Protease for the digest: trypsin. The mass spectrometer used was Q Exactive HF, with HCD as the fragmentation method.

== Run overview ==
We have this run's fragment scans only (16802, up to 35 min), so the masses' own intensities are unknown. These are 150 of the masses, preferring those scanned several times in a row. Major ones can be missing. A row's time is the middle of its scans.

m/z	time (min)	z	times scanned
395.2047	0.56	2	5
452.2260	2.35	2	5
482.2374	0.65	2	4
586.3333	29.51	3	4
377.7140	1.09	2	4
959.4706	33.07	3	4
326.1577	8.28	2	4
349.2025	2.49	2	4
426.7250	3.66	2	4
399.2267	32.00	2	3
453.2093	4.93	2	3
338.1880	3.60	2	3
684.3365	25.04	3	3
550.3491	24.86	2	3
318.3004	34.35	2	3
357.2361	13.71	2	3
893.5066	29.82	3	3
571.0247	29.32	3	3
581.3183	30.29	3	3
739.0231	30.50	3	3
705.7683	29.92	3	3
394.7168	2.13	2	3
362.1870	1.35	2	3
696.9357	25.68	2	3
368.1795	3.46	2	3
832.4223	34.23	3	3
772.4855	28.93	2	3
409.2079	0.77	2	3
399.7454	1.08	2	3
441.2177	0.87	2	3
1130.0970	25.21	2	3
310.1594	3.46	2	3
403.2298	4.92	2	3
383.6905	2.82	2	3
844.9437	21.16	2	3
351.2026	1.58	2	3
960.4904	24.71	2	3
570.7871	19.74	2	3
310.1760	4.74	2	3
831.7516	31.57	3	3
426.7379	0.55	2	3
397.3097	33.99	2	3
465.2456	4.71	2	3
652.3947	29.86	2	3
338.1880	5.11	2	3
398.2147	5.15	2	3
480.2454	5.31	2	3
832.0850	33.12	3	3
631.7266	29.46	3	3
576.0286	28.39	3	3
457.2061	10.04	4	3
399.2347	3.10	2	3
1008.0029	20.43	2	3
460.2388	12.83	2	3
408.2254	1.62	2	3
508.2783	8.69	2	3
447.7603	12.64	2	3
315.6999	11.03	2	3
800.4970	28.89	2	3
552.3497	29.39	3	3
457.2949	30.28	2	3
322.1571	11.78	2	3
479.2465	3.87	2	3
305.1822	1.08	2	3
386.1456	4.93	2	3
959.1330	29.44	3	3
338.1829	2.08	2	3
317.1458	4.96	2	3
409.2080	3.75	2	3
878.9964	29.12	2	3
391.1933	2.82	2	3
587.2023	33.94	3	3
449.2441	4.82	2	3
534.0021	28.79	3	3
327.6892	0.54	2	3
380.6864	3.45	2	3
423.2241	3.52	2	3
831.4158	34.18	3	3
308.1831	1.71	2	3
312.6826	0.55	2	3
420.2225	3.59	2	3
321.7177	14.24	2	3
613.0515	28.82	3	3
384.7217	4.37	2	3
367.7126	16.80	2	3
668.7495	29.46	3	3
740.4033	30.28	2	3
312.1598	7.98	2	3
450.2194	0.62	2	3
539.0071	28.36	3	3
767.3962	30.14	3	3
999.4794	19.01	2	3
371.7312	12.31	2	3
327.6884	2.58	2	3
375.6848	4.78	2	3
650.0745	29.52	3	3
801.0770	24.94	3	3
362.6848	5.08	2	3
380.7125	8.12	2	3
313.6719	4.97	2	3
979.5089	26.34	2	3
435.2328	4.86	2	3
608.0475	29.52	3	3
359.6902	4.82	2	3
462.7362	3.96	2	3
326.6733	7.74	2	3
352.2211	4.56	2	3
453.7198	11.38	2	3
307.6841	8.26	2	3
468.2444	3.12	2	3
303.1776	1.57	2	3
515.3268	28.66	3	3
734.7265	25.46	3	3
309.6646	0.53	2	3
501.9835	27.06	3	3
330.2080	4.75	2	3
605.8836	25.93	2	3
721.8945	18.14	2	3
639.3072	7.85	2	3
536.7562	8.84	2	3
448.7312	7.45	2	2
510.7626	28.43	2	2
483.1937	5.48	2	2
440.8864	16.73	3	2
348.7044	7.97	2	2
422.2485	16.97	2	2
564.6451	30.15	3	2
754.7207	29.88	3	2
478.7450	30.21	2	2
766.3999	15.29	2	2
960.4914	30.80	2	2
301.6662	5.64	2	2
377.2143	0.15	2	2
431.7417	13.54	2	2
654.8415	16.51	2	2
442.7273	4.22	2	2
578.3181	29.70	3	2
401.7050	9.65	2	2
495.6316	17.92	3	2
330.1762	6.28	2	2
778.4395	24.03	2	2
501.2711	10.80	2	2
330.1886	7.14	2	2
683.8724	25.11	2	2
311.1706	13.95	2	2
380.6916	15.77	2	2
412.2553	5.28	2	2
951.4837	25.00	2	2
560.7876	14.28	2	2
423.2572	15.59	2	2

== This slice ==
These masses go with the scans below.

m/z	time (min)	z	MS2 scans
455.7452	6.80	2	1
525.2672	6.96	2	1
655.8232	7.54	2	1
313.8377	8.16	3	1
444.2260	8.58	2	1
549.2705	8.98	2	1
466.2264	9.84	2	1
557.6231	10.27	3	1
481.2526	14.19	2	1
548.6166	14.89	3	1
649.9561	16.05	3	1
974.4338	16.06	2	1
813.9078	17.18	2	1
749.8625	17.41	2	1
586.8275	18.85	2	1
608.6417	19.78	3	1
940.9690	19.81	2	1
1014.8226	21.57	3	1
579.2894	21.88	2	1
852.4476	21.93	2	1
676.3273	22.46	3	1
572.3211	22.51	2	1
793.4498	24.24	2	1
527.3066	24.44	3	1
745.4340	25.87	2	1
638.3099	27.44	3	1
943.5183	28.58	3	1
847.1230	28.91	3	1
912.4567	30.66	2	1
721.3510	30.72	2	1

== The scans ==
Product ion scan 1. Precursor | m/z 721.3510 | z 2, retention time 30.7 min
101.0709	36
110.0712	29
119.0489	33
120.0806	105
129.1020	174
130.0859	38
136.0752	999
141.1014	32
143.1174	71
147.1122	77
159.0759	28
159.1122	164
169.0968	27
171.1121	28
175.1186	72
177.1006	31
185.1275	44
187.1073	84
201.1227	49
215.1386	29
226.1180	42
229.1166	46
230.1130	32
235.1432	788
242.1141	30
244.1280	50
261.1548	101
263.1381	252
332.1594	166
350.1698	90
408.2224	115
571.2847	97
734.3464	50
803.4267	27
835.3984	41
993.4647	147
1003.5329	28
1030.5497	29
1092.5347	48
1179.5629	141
Call: YVSVGTTYYFNK (prob. 99%)
Peak identities: 147.1122 [y1], 261.1548 [y2], 408.2224 [y3], 571.2847 [y4], 734.3464 [y5], 835.3984 [y6], 993.4647 [y8], 1092.5347 [y9], 1179.5629 [y10], 263.1381 [b2], 350.1698 [b3], 129.1020 [y1-H2O], 130.0859 [y1-NH3], 244.1280 [y2-NH3], 332.1594 [b3-H2O], 235.1432 [a2], 159.0759 [internal GT], 159.1122 [internal VS-CO], 169.0968 [internal VS-H2O], 187.1073 [internal VS], 120.0806 [imm(F)], 136.0752 [imm(Y)]

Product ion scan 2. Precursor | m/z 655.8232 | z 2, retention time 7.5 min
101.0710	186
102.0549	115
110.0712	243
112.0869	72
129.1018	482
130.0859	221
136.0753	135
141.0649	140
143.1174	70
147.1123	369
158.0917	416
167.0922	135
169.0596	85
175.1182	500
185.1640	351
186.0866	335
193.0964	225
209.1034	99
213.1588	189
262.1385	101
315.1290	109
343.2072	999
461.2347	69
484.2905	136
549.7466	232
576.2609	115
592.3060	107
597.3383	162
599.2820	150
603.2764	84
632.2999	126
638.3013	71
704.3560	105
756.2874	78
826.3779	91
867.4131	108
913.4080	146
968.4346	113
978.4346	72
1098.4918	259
Call: IVGQSGHSSDPAR (prob. 99%)
Peak identities: 175.1182 [y1], 343.2072 [y3], 632.2999 [y6], 826.3779 [y8], 913.4080 [y9], 1098.4918 [y11], 549.7466 [y11^2], 599.2820 [y12^2], 213.1588 [b2], 968.4346 [b10], 158.0917 [y1-NH3], 185.1640 [a2], 186.0866 [internal GQ], 101.0710 [imm(Q)], 110.0712 [imm(H)], 112.0869 [imm(R-NH3)]

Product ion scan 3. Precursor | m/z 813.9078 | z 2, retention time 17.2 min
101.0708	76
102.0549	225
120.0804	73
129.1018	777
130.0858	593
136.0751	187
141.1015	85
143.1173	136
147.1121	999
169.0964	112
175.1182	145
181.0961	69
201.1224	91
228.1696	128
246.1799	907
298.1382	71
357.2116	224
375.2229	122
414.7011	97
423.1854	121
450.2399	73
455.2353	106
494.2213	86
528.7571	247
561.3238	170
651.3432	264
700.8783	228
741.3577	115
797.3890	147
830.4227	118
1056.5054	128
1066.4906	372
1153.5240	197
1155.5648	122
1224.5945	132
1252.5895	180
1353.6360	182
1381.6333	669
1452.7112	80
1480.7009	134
Call: (-17.03)-QDVPAFRPGDSVEVK (prob. 99%)
Peak identities: 147.1121 [y1], 246.1799 [y2], 375.2229 [y3], 561.3238 [y5], 830.4227 [y8], 651.3432 [y12^2], 700.8783 [y13^2], 423.1854 [b4], 494.2213 [b5], 797.3890 [b7], 1066.4906 [b10], 1153.5240 [b11], 1252.5895 [b12], 1381.6333 [b13], 1480.7009 [b14], 129.1018 [y1-H2O], 130.0858 [y1-NH3], 228.1696 [y2-H2O], 357.2116 [y3-H2O], 298.1382 [a3], 1224.5945 [a12], 1353.6360 [a13], 1452.7112 [a14], 141.1015 [internal PA-CO], 169.0964 [internal PA], 101.0708 [imm(Q)], 102.0549 [imm(E)], 120.0804 [imm(F)]

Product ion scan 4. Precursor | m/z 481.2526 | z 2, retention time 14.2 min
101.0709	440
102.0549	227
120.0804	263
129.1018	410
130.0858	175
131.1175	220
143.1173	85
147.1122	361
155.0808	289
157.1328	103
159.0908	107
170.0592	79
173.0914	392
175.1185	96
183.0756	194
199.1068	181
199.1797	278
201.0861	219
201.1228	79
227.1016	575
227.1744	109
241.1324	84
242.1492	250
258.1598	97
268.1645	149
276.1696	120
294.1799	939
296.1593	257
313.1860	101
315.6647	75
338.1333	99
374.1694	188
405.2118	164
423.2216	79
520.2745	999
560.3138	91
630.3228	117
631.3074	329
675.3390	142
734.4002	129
Call: EALQPEFK (prob. 99%)
Peak identities: 147.1122 [y1], 294.1799 [y2], 423.2216 [y3], 520.2745 [y4], 201.0861 [b2], 129.1018 [y1-H2O], 130.0858 [y1-NH3], 276.1696 [y2-H2O], 405.2118 [y3-H2O], 630.3228 [y5-H2O], 631.3074 [y5-NH3], 315.6647 [y5-H2O^2], 183.0756 [b2-H2O], 296.1593 [b3-H2O], 102.0549 [a1], 173.0914 [a2], 199.1068 [internal PE-CO], 227.1016 [internal PE], 242.1492 [internal LQ], 313.1860 [internal ALQ], 374.1694 [internal PEF], 101.0709 [imm(Q)], 120.0804 [imm(F)]

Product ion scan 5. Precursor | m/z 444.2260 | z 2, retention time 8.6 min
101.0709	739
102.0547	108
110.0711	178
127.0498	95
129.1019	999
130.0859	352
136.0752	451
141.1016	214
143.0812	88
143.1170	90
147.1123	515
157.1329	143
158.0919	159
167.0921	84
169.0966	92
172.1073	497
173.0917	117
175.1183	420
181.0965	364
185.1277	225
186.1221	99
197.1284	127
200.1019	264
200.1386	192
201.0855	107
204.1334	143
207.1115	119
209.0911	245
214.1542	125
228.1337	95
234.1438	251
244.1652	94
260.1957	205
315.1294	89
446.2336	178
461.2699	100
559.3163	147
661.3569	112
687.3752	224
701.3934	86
Call: not identified

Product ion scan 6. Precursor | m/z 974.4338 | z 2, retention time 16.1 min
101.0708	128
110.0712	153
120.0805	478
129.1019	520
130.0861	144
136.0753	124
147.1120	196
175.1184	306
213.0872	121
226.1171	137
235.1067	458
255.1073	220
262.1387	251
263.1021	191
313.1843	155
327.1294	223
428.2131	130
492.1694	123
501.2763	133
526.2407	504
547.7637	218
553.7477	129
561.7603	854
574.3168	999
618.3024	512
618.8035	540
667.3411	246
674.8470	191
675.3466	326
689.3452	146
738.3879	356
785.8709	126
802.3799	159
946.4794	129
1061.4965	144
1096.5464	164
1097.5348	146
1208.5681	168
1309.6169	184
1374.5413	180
Call: DFDGGFTFDEKDPSKDK (prob. 99%)
Peak identities: 147.1120 [y1], 262.1387 [y2], 574.3168 [y5], 689.3452 [y6], 946.4794 [y8], 1061.4965 [y9], 1208.5681 [y10], 1309.6169 [y11], 785.8709 [y14^2], 263.1021 [b2], 492.1694 [b5], 1374.5413 [b12], 129.1019 [y1-H2O], 130.0861 [y1-NH3], 235.1067 [a2], 313.1843 [internal PSK], 428.2131 [internal KDPS], 120.0805 [imm(F)]

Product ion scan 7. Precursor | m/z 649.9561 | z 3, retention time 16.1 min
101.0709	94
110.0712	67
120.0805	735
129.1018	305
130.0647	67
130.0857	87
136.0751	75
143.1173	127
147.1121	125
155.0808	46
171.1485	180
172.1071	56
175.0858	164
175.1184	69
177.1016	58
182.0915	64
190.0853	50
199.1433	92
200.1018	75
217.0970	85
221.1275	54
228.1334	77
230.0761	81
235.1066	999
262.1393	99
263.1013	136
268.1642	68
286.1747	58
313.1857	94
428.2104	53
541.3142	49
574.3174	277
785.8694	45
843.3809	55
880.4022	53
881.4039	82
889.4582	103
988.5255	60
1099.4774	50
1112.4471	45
The same neutral mass as scan 6, in a different charge state and at about the same time. Recurring here: that scan's b2, y1, y2, y5 and y14^2.
Call: DFDGGFTFDEKDPSKDK (prob. 90%)
Peak identities: 147.1121 [y1], 262.1393 [y2], 574.3174 [y5], 785.8694 [y14^2], 843.3809 [y15^2], 263.1013 [b2], 129.1018 [y1-H2O], 130.0857 [y1-NH3], 235.1066 [a2], 230.0761 [internal DGG], 313.1857 [internal PSK], 428.2104 [internal KDPS], 120.0805 [imm(F)]

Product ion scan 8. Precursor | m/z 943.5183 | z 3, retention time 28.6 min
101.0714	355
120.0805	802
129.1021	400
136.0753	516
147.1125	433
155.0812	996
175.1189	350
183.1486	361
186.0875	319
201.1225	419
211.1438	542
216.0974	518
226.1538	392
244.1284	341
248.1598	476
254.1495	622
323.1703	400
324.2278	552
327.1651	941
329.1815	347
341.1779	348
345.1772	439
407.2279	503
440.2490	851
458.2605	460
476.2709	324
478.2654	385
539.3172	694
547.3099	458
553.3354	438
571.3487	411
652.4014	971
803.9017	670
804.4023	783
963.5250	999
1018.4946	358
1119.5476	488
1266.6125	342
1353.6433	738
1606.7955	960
Call: SGVTILPLLSQIPGVSFTDQEVADLTK (prob. 90%)
Peak identities: 147.1125 [y1], 248.1598 [y2], 476.2709 [y4], 547.3099 [y5], 1018.4946 [y9], 1119.5476 [y10], 1266.6125 [y11], 1353.6433 [y12], 1606.7955 [y15], 803.9017 [y15^2], 244.1284 [b3], 345.1772 [b4], 458.2605 [b5], 571.3487 [b6], 129.1021 [y1-H2O], 327.1651 [b4-H2O], 440.2490 [b5-H2O], 553.3354 [b6-H2O], 155.0812 [internal PG], 183.1486 [internal LP-CO], 201.1225 [internal VT], 211.1438 [internal LP], 216.0974 [internal SQ], 254.1495 [internal PGV], 324.2278 [internal ILP], 329.1815 [internal LSQ], 539.3172 [internal PLLSQ], 652.4014 [internal PLLSQI], 101.0714 [imm(Q)], 120.0805 [imm(F)], 804.4023 [y15^2 13C]

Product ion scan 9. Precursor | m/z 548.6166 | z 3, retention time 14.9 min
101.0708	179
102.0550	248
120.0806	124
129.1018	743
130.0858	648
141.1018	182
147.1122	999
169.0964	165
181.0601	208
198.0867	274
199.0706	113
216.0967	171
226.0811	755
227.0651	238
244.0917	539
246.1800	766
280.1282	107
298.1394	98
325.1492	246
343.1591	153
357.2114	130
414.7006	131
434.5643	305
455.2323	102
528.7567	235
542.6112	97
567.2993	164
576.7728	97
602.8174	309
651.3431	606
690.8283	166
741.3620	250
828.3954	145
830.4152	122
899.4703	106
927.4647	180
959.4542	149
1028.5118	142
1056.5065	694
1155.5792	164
Compared with scan 3, the neutral mass is about 17.03 Da heavier. The peaks in common include that scan's y1, y2, y8 and y12^2.
Call: QDVPAFRPGDSVEVK (prob. 99%)
Peak identities: 147.1122 [y1], 246.1800 [y2], 830.4152 [y8], 567.2993 [y10^2], 602.8174 [y11^2], 651.3431 [y12^2], 434.5643 [y12^3], 244.0917 [b2], 343.1591 [b3], 129.1018 [y1-H2O], 130.0858 [y1-NH3], 357.2114 [y3-H2O], 226.0811 [b2-H2O], 227.0651 [b2-NH3], 325.1492 [b3-H2O], 576.7728 [b11-H2O^2], 690.8283 [b13-H2O^2], 101.0708 [a1], 216.0967 [a2], 542.6112 [parent-H2O^3], 141.1018 [internal PA-CO], 169.0964 [internal PA], 102.0550 [imm(E)], 120.0806 [imm(F)]

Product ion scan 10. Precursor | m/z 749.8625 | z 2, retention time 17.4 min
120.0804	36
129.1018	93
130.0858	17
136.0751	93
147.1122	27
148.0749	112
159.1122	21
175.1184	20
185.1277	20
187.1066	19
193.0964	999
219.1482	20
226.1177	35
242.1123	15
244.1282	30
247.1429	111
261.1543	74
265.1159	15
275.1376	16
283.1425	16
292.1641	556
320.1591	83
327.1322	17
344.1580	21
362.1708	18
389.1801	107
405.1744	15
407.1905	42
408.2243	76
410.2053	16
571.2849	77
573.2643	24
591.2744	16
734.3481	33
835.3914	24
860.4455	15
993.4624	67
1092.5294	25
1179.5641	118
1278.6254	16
Against scan 1, this peptide measures about 57.02 Da heavier. Shared peaks include scan 1's y2, y3, y4, y5, y6, y8, y9 and y10. Shifted by that mass: that scan's b2 to 320.1591, b3 to 407.1905.
Call: (+57.02)-YVSVGTTYYFNK (prob. 90%)
Peak identities: 147.1122 [y1], 261.1543 [y2], 408.2243 [y3], 571.2849 [y4], 734.3481 [y5], 835.3914 [y6], 993.4624 [y8], 1092.5294 [y9], 1179.5641 [y10], 1278.6254 [y11], 320.1591 [b2], 407.1905 [b3], 129.1018 [y1-H2O], 130.0858 [y1-NH3], 244.1282 [y2-NH3], 389.1801 [b3-H2O], 193.0964 [a1], 292.1641 [a2], 159.1122 [internal VS-CO], 187.1066 [internal VS], 265.1159 [internal TY], 327.1322 [internal YY], 120.0804 [imm(F)], 136.0751 [imm(Y)]

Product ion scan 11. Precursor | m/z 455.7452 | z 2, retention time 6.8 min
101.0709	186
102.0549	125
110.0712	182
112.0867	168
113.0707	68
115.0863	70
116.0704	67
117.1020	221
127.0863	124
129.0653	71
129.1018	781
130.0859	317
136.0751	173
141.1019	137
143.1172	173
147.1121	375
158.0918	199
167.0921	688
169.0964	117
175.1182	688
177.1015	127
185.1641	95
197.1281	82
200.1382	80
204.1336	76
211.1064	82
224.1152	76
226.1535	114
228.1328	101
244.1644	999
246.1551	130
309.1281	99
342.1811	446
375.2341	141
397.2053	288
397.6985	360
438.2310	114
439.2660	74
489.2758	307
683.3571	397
Call: VQH(+57.02)NLSR (prob. 90%)
Peak identities: 175.1182 [y1], 375.2341 [y3], 489.2758 [y4], 683.3571 [y5], 342.1811 [y5^2], 228.1328 [b2], 158.0918 [y1-NH3], 397.2053 [y6-H2O^2], 397.6985 [y6-NH3^2], 211.1064 [b2-NH3], 200.1382 [a2], 101.0709 [imm(Q)], 110.0712 [imm(H)], 112.0867 [imm(R-NH3)]

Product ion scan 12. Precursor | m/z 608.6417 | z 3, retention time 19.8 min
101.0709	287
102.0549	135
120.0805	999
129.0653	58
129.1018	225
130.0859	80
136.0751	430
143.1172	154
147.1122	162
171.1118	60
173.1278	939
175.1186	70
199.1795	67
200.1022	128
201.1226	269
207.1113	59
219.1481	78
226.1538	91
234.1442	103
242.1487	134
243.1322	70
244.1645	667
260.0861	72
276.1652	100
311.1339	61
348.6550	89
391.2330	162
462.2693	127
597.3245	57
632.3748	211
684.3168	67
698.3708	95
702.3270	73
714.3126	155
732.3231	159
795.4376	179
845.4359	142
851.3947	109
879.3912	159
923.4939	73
Call: TVGDSLEAQQYGIAFPK (prob. 99%)
Peak identities: 147.1122 [y1], 244.1645 [y2], 391.2330 [y3], 462.2693 [y4], 632.3748 [y6], 795.4376 [y7], 923.4939 [y8], 201.1226 [b2], 702.3270 [b7], 129.1018 [y1-H2O], 130.0859 [y1-NH3], 226.1538 [y2-H2O], 684.3168 [b7-H2O], 173.1278 [a2], 143.1172 [internal GI-CO], 171.1118 [internal GI], 200.1022 [internal AQ], 242.1487 [internal GIA], 243.1322 [internal LE], 260.0861 [internal GDS], 101.0709 [imm(Q)], 102.0549 [imm(E)], 120.0805 [imm(F)], 136.0751 [imm(Y)]

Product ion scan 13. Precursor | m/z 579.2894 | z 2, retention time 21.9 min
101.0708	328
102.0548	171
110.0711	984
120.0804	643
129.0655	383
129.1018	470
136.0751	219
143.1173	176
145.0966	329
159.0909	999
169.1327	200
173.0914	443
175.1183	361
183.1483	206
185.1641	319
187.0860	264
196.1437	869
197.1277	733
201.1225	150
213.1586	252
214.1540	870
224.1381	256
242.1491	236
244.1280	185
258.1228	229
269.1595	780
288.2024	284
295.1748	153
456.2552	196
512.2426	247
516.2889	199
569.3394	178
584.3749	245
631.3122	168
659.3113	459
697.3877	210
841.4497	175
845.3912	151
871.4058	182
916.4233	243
Call: QIAWFNEHL (prob. 99%)
Peak identities: 269.1595 [y2], 512.2426 [y4], 659.3113 [y5], 845.3912 [y6], 916.4233 [y7], 242.1491 [b2], 224.1381 [b2-H2O], 295.1748 [b3-H2O], 871.4058 [b7-H2O], 101.0708 [a1], 214.1540 [a2], 258.1228 [internal AW], 102.0548 [imm(E)], 110.0711 [imm(H)], 120.0804 [imm(F)], 159.0909 [imm(W)]

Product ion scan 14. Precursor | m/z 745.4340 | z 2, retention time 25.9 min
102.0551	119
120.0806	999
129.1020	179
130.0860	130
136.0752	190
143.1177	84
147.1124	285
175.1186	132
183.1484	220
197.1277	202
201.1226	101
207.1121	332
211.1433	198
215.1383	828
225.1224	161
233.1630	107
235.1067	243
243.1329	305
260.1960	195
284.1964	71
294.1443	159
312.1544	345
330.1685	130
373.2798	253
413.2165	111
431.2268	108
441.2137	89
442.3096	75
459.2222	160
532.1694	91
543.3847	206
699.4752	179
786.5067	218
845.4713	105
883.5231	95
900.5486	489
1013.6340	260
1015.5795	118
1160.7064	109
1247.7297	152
Call: ELSFLNSGVGILLK (prob. 99%)
Peak identities: 147.1124 [y1], 260.1960 [y2], 373.2798 [y3], 543.3847 [y5], 699.4752 [y7], 786.5067 [y8], 900.5486 [y9], 1013.6340 [y10], 1160.7064 [y11], 1247.7297 [y12], 243.1329 [b2], 330.1685 [b3], 129.1020 [y1-H2O], 130.0860 [y1-NH3], 883.5231 [y9-NH3], 225.1224 [b2-H2O], 312.1544 [b3-H2O], 459.2222 [b4-H2O], 102.0551 [a1], 215.1383 [a2], 201.1226 [internal LS], 207.1121 [internal SF-CO], 235.1067 [internal SF], 284.1964 [internal GIL], 120.0806 [imm(F)]

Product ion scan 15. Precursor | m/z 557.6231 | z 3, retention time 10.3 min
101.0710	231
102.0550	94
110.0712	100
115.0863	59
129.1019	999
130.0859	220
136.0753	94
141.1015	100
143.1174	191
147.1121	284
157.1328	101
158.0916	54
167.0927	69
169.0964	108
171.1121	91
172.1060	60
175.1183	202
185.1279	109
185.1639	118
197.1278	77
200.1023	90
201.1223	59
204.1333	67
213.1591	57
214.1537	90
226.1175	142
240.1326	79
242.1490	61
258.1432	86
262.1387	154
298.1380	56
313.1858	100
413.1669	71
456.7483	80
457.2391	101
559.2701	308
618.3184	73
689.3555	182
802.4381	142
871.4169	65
Call: KQLEEAGDKLPAEDK (prob. 90%)
Peak identities: 147.1121 [y1], 262.1387 [y2], 559.2701 [y5], 871.4169 [b8], 129.1019 [y1-H2O], 130.0859 [y1-NH3], 240.1326 [b2-NH3], 298.1380 [internal PAE], 413.1669 [internal PAED], 101.0710 [imm(Q)], 102.0550 [imm(E)]

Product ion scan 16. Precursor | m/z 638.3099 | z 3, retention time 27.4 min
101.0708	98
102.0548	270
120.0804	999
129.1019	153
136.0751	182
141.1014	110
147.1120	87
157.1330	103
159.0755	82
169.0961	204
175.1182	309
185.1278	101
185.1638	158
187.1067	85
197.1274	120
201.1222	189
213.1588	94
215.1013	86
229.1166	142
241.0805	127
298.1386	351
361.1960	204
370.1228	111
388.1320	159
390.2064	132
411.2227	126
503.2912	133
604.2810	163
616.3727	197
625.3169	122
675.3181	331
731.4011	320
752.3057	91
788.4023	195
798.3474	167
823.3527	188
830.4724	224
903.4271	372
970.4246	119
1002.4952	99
Call: EEEIPAELVDLANEWR (prob. 90%)
Peak identities: 175.1182 [y1], 361.1960 [y2], 604.2810 [y4], 675.3181 [y5], 788.4023 [y6], 903.4271 [y7], 1002.4952 [y8], 388.1320 [b3], 798.3474 [b7], 241.0805 [b2-H2O], 370.1228 [b3-H2O], 102.0548 [a1], 298.1386 [internal PAE], 411.2227 [internal EIPA], 625.3169 [internal PAELVD]

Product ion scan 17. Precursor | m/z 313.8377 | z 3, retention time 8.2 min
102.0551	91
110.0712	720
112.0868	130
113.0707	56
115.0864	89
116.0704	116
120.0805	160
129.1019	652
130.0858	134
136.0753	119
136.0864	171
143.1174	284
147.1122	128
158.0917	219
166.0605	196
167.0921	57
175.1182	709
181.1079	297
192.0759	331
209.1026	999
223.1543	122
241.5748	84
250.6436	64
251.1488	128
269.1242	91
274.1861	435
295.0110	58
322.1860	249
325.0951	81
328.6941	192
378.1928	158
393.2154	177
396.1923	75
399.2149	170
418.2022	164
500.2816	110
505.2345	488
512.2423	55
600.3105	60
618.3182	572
Call: IAHLSGGER (prob. 99%)
Peak identities: 175.1182 [y1], 418.2022 [y4], 505.2345 [y5], 618.3182 [y6], 378.1928 [y7^2], 322.1860 [b3], 158.0917 [y1-NH3], 600.3105 [y6-H2O], 102.0551 [imm(E)], 110.0712 [imm(H)], 112.0868 [imm(R-NH3)]

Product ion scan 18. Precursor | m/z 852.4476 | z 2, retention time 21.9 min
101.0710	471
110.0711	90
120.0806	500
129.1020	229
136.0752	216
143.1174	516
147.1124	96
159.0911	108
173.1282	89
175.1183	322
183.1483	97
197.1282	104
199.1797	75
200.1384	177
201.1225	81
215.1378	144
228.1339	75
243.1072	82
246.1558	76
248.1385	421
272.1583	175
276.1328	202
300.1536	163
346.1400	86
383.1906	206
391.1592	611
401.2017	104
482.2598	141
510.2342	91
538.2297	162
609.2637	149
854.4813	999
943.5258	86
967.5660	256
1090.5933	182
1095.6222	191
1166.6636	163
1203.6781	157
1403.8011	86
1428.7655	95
Call: (+57.02)-AFDFAQLPNAGVGLAR (prob. 70%)
Peak identities: 175.1183 [y1], 246.1558 [y2], 854.4813 [y9], 967.5660 [y10], 1095.6222 [y11], 1166.6636 [y12], 1428.7655 [y14], 276.1328 [b2], 391.1592 [b3], 538.2297 [b4], 609.2637 [b5], 101.0710 [a1], 248.1385 [a2], 510.2342 [a4], 228.1339 [internal AGV], 243.1072 [internal NAG], 120.0806 [imm(F)]

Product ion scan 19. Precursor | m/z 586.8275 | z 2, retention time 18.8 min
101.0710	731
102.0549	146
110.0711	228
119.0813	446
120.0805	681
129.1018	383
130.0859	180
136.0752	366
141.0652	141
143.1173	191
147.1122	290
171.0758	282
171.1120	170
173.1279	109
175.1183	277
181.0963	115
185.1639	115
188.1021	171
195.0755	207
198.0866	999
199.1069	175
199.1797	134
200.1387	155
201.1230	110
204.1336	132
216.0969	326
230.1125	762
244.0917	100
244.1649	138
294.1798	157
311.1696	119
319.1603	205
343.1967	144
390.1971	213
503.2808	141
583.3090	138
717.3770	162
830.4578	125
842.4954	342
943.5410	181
Call: TQLIDVIAD(+57.02)K (prob. 75%)
Peak identities: 147.1122 [y1], 319.1603 [y2], 390.1971 [y3], 503.2808 [y4], 717.3770 [y6], 830.4578 [y7], 943.5410 [y8], 230.1125 [b2], 343.1967 [b3], 129.1018 [y1-H2O], 130.0859 [y1-NH3], 101.0710 [imm(Q)]

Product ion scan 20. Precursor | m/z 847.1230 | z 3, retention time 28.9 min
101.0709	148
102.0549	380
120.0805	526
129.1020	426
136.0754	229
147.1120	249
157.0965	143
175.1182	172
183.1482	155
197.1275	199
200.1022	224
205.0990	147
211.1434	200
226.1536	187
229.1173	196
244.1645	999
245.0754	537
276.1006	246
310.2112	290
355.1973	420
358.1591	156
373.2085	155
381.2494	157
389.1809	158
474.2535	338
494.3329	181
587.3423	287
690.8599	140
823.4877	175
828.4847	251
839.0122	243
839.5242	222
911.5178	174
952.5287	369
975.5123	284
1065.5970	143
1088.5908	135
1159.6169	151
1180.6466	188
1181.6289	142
Call: LPVLATLDELDEAALM(+15.99)QILTEPK (prob. 99%)
Peak identities: 147.1120 [y1], 244.1645 [y2], 373.2085 [y3], 474.2535 [y4], 587.3423 [y5], 828.4847 [y7], 975.5123 [y8], 1088.5908 [y9], 1159.6169 [y10], 211.1434 [b2], 310.2112 [b3], 494.3329 [b5], 823.4877 [b8], 952.5287 [b9], 1180.6466 [b11], 129.1020 [y1-H2O], 226.1536 [y2-H2O], 355.1973 [y3-H2O], 229.1173 [y4-NH3^2], 911.5178 [y8-CH4SO], 183.1482 [a2], 197.1275 [internal PV], 245.0754 [internal DE], 276.1006 [internal M(+15.99)Q], 358.1591 [internal LDE], 381.2494 [internal PVLA], 389.1809 [internal LM(+15.99)Q], 101.0709 [imm(Q)], 102.0549 [imm(E)]

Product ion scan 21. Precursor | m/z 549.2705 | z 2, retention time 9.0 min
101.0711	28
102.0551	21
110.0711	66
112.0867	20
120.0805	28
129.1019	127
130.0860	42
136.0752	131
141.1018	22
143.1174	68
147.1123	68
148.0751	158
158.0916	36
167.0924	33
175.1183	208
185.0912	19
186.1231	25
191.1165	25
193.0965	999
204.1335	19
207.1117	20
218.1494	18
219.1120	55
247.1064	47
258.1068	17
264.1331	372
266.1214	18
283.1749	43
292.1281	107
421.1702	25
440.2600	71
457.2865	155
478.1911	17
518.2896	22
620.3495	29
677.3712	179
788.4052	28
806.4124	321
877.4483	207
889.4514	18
Call: (+57.02)-YAEGYPGKR (prob. 85%)
Peak identities: 175.1183 [y1], 457.2865 [y4], 620.3495 [y5], 677.3712 [y6], 806.4124 [y7], 877.4483 [y8], 292.1281 [b2], 421.1702 [b3], 478.1911 [b4], 158.0916 [y1-NH3], 440.2600 [y4-NH3], 788.4052 [y7-H2O], 193.0965 [a1], 264.1331 [a2], 186.1231 [internal GK], 258.1068 [internal AEG], 283.1749 [internal PGK], 102.0551 [imm(E)], 112.0867 [imm(R-NH3)], 136.0752 [imm(Y)]

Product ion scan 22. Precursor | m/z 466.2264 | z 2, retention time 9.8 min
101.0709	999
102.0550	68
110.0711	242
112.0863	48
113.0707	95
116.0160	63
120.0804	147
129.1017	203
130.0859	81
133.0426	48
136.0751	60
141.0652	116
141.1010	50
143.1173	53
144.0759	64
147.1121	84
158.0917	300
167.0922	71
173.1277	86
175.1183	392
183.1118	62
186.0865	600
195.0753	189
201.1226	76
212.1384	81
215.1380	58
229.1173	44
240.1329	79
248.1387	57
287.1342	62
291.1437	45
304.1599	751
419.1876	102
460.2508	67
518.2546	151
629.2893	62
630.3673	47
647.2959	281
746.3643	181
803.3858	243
Call: (+57.02)-AGVEVDER (prob. 90%)
Peak identities: 175.1183 [y1], 304.1599 [y2], 419.1876 [y3], 518.2546 [y4], 647.2959 [y5], 746.3643 [y6], 803.3858 [y7], 186.0865 [b2], 287.1342 [y2-NH3], 629.2893 [y5-H2O], 101.0709 [a1], 158.0917 [a2], 201.1226 [internal VE-CO], 229.1173 [internal VE], 102.0550 [imm(E)], 112.0863 [imm(R-NH3)]

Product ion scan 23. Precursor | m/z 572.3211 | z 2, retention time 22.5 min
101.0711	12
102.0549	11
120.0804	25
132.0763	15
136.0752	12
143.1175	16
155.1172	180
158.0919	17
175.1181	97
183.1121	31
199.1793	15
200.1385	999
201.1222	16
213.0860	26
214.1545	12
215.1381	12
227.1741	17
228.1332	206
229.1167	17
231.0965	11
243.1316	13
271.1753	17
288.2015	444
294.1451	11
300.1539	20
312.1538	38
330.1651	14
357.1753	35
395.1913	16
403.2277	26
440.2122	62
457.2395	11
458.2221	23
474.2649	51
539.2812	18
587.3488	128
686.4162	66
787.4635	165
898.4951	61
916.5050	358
Call: (+57.02)-GIETVLADLR (prob. 70%)
Peak identities: 175.1181 [y1], 288.2015 [y2], 403.2277 [y3], 474.2649 [y4], 587.3488 [y5], 686.4162 [y6], 787.4635 [y7], 916.5050 [y8], 228.1332 [b2], 357.1753 [b3], 458.2221 [b4], 158.0919 [y1-NH3], 271.1753 [y2-NH3], 457.2395 [y4-NH3], 898.4951 [y8-H2O], 440.2122 [b4-H2O], 539.2812 [b5-H2O], 200.1385 [a2], 183.1121 [internal TV-H2O], 201.1222 [internal TV], 213.0860 [internal ET-H2O], 215.1381 [internal IE-CO], 229.1167 [internal DL], 231.0965 [internal ET], 243.1316 [internal IE], 300.1539 [internal LAD], 312.1538 [internal ETV-H2O], 330.1651 [internal ETV], 102.0549 [imm(E)]

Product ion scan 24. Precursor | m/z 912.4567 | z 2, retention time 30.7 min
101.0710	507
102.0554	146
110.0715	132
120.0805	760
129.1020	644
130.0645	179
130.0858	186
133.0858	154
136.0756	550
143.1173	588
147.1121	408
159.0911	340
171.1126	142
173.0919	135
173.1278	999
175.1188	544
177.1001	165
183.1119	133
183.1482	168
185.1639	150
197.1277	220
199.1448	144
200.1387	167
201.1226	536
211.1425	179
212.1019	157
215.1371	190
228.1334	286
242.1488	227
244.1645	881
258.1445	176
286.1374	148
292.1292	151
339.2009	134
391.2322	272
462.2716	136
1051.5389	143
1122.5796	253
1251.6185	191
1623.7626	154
The same neutral mass as scan 12, in a different charge state, but 11 min later. The peaks in common include scan 12's b2, y1, y2, y3 and y4.
Call: TVGDSLEAQQYGIAFPK (prob. 99%)
Peak identities: 147.1121 [y1], 244.1645 [y2], 391.2322 [y3], 462.2716 [y4], 1051.5389 [y9], 1122.5796 [y10], 1251.6185 [y11], 201.1226 [b2], 258.1445 [b3], 129.1020 [y1-H2O], 130.0858 [y1-NH3], 183.1119 [b2-H2O], 173.1278 [a2], 143.1173 [internal GI-CO], 171.1126 [internal GI], 242.1488 [internal GIA], 292.1292 [internal QY], 101.0710 [imm(Q)], 102.0554 [imm(E)], 120.0805 [imm(F)], 136.0756 [imm(Y)]

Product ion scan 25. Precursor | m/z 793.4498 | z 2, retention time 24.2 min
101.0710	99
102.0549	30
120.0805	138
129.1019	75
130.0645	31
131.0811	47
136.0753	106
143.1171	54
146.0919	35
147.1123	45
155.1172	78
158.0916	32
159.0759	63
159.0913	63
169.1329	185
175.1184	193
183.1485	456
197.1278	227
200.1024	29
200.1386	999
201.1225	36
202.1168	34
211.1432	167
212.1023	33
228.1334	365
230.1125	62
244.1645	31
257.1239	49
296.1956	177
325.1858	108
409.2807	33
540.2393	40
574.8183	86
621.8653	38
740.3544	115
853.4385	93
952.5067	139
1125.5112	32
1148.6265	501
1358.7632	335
Call: (+57.02)-GLPIPVVITVYSDR (prob. 70%)
Peak identities: 175.1184 [y1], 540.2393 [y4], 740.3544 [y6], 853.4385 [y7], 952.5067 [y8], 1148.6265 [y10], 574.8183 [y10^2], 1358.7632 [y12], 228.1334 [b2], 325.1858 [b3], 158.0916 [y1-NH3], 200.1386 [a2], 169.1329 [internal PV-CO], 183.1485 [internal LP-CO], 197.1278 [internal PV], 201.1225 [internal TV], 211.1432 [internal LP], 296.1956 [internal PVV], 409.2807 [internal IPVV], 136.0753 [imm(Y)]

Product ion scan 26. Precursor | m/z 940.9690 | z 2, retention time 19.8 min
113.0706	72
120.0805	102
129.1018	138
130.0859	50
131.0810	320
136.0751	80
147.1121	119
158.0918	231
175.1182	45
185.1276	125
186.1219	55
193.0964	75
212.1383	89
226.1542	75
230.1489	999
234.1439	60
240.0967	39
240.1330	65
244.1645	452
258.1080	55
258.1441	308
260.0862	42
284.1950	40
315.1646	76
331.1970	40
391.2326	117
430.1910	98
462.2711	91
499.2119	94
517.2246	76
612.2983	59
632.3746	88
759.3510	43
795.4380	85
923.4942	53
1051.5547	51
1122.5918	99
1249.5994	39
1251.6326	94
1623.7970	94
Compared with scan 12, the neutral mass is about 57.02 Da heavier. Recurring here: that scan's y1, y2, y3, y4, y6, y7 and y8. Moved by the same mass: that scan's b2 to 258.1441, b7 to 759.3510.
Call: (+57.02)-TVGDSLEAQQYGIAFPK (prob. 70%)
Peak identities: 147.1121 [y1], 244.1645 [y2], 391.2326 [y3], 462.2711 [y4], 632.3746 [y6], 795.4380 [y7], 923.4942 [y8], 1051.5547 [y9], 1122.5918 [y10], 1251.6326 [y11], 1623.7970 [y15], 258.1441 [b2], 315.1646 [b3], 430.1910 [b4], 517.2246 [b5], 759.3510 [b7], 129.1018 [y1-H2O], 130.0859 [y1-NH3], 226.1542 [y2-H2O], 240.1330 [b2-H2O], 499.2119 [b5-H2O], 612.2983 [b6-H2O], 131.0810 [a1], 230.1489 [a2], 185.1276 [internal IA], 260.0862 [internal GDS], 120.0805 [imm(F)], 136.0751 [imm(Y)]

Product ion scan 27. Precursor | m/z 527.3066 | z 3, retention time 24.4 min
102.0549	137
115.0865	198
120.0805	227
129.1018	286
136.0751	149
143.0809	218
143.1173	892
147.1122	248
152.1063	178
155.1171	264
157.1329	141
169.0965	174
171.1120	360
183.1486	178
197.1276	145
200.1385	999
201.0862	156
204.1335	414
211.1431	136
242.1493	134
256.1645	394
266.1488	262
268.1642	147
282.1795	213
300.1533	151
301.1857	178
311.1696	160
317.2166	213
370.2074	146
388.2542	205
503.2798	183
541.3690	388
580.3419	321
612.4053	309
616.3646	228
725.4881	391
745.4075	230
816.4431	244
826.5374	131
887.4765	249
Call: VAAAGPLLAAELDALGK (prob. 99%)
Peak identities: 147.1122 [y1], 204.1335 [y2], 317.2166 [y3], 388.2542 [y4], 503.2798 [y5], 616.3646 [y6], 745.4075 [y7], 816.4431 [y8], 887.4765 [y9], 171.1120 [b2], 242.1493 [b3], 370.2074 [b5], 580.3419 [b7], 129.1018 [y1-H2O], 143.1173 [a2], 256.1645 [internal LAA], 268.1642 [internal GPL], 300.1533 [internal LDA], 102.0549 [imm(E)]

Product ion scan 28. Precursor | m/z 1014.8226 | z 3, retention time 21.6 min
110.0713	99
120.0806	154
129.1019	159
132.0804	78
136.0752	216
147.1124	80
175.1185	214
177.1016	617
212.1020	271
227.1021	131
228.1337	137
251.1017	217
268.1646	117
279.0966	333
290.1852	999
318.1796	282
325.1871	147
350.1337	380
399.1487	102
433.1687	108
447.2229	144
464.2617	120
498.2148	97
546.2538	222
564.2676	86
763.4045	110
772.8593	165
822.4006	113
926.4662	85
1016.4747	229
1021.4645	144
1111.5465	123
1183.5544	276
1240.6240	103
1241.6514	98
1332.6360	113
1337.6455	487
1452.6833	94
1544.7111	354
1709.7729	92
Call: DYALTLPNLPDDAVPDGKDDSENLEVAR (prob. 90%)
Peak identities: 175.1185 [y1], 1332.6360 [y12], 1544.7111 [y14], 772.8593 [y14^2], 822.4006 [y15^2], 1021.4645 [y19^2], 1183.5544 [y22^2], 279.0966 [b2], 350.1337 [b3], 564.2676 [b5], 546.2538 [b5-H2O], 251.1017 [a2], 268.1646 [internal AVP], 325.1871 [internal LPN], 399.1487 [internal PDDA], 498.2148 [internal PDDAV], 136.0752 [imm(Y)]

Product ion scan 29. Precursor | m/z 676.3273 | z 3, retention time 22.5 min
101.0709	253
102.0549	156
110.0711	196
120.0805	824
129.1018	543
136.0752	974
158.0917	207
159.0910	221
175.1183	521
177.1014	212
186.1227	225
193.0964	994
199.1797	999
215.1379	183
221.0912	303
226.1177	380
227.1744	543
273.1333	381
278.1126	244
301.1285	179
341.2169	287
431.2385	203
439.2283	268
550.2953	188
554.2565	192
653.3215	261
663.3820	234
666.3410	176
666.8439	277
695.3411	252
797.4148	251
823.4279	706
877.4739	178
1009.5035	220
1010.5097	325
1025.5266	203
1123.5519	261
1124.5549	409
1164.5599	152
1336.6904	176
Call: M(+15.99)DNANKPSFQDVLEFVR isolated at M+1 (prob. 85%)
Peak identities: 175.1183 [y1], 550.2953 [y4], 663.3820 [y5], 877.4739 [y7], 1336.6904 [y11], 158.0917 [y1-NH3], 101.0709 [imm(Q)], 102.0549 [imm(E)], 120.0805 [imm(F)]

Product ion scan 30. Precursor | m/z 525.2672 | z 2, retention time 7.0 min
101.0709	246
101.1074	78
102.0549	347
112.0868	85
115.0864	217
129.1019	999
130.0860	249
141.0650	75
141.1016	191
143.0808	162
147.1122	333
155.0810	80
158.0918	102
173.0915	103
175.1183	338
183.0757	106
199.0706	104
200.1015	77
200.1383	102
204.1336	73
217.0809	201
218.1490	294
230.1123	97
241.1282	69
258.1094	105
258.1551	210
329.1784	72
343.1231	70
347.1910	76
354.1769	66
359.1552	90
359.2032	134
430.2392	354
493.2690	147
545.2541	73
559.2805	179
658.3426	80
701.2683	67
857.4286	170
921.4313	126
Call: KAQIM(+15.99)DEAK (prob. 99%)
Peak identities: 147.1122 [y1], 218.1490 [y2], 347.1910 [y3], 921.4313 [y8], 200.1383 [b2], 129.1019 [y1-H2O], 130.0860 [y1-NH3], 329.1784 [y3-H2O], 545.2541 [y5-CH4SO], 658.3426 [y6-CH4SO], 857.4286 [y8-CH4SO], 101.1074 [a1], 493.2690 [parent-CH4SO^2], 101.0709 [imm(Q)], 102.0549 [imm(E)]

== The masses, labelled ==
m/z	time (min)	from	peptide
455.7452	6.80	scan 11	VQH(+57.02)NLSR
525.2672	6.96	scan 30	KAQIM(+15.99)DEAK
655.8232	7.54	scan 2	IVGQSGHSSDPAR
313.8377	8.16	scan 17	IAHLSGGER
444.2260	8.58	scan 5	unknown
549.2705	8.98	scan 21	(+57.02)-YAEGYPGKR
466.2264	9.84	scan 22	(+57.02)-AGVEVDER
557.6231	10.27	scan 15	KQLEEAGDKLPAEDK
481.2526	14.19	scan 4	EALQPEFK
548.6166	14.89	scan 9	QDVPAFRPGDSVEVK
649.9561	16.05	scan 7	DFDGGFTFDEKDPSKDK
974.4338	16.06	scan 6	DFDGGFTFDEKDPSKDK
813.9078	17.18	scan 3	(-17.03)-QDVPAFRPGDSVEVK
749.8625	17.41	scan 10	(+57.02)-YVSVGTTYYFNK
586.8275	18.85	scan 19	TQLIDVIAD(+57.02)K (uncertain)
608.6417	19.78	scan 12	TVGDSLEAQQYGIAFPK
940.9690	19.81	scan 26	(+57.02)-TVGDSLEAQQYGIAFPK (uncertain)
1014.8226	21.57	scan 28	DYALTLPNLPDDAVPDGKDDSENLEVAR
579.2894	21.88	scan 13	QIAWFNEHL
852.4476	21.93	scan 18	(+57.02)-AFDFAQLPNAGVGLAR (uncertain)
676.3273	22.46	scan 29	M(+15.99)DNANKPSFQDVLEFVR isolated at M+1
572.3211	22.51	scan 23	(+57.02)-GIETVLADLR (uncertain)
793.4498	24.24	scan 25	(+57.02)-GLPIPVVITVYSDR (uncertain)
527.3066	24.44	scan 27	VAAAGPLLAAELDALGK
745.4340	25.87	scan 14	ELSFLNSGVGILLK
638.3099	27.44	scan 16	EEEIPAELVDLANEWR
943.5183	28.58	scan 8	SGVTILPLLSQIPGVSFTDQEVADLTK
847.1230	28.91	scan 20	LPVLATLDELDEAALM(+15.99)QILTEPK
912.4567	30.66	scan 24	TVGDSLEAQQYGIAFPK
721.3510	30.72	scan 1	YVSVGTTYYFNK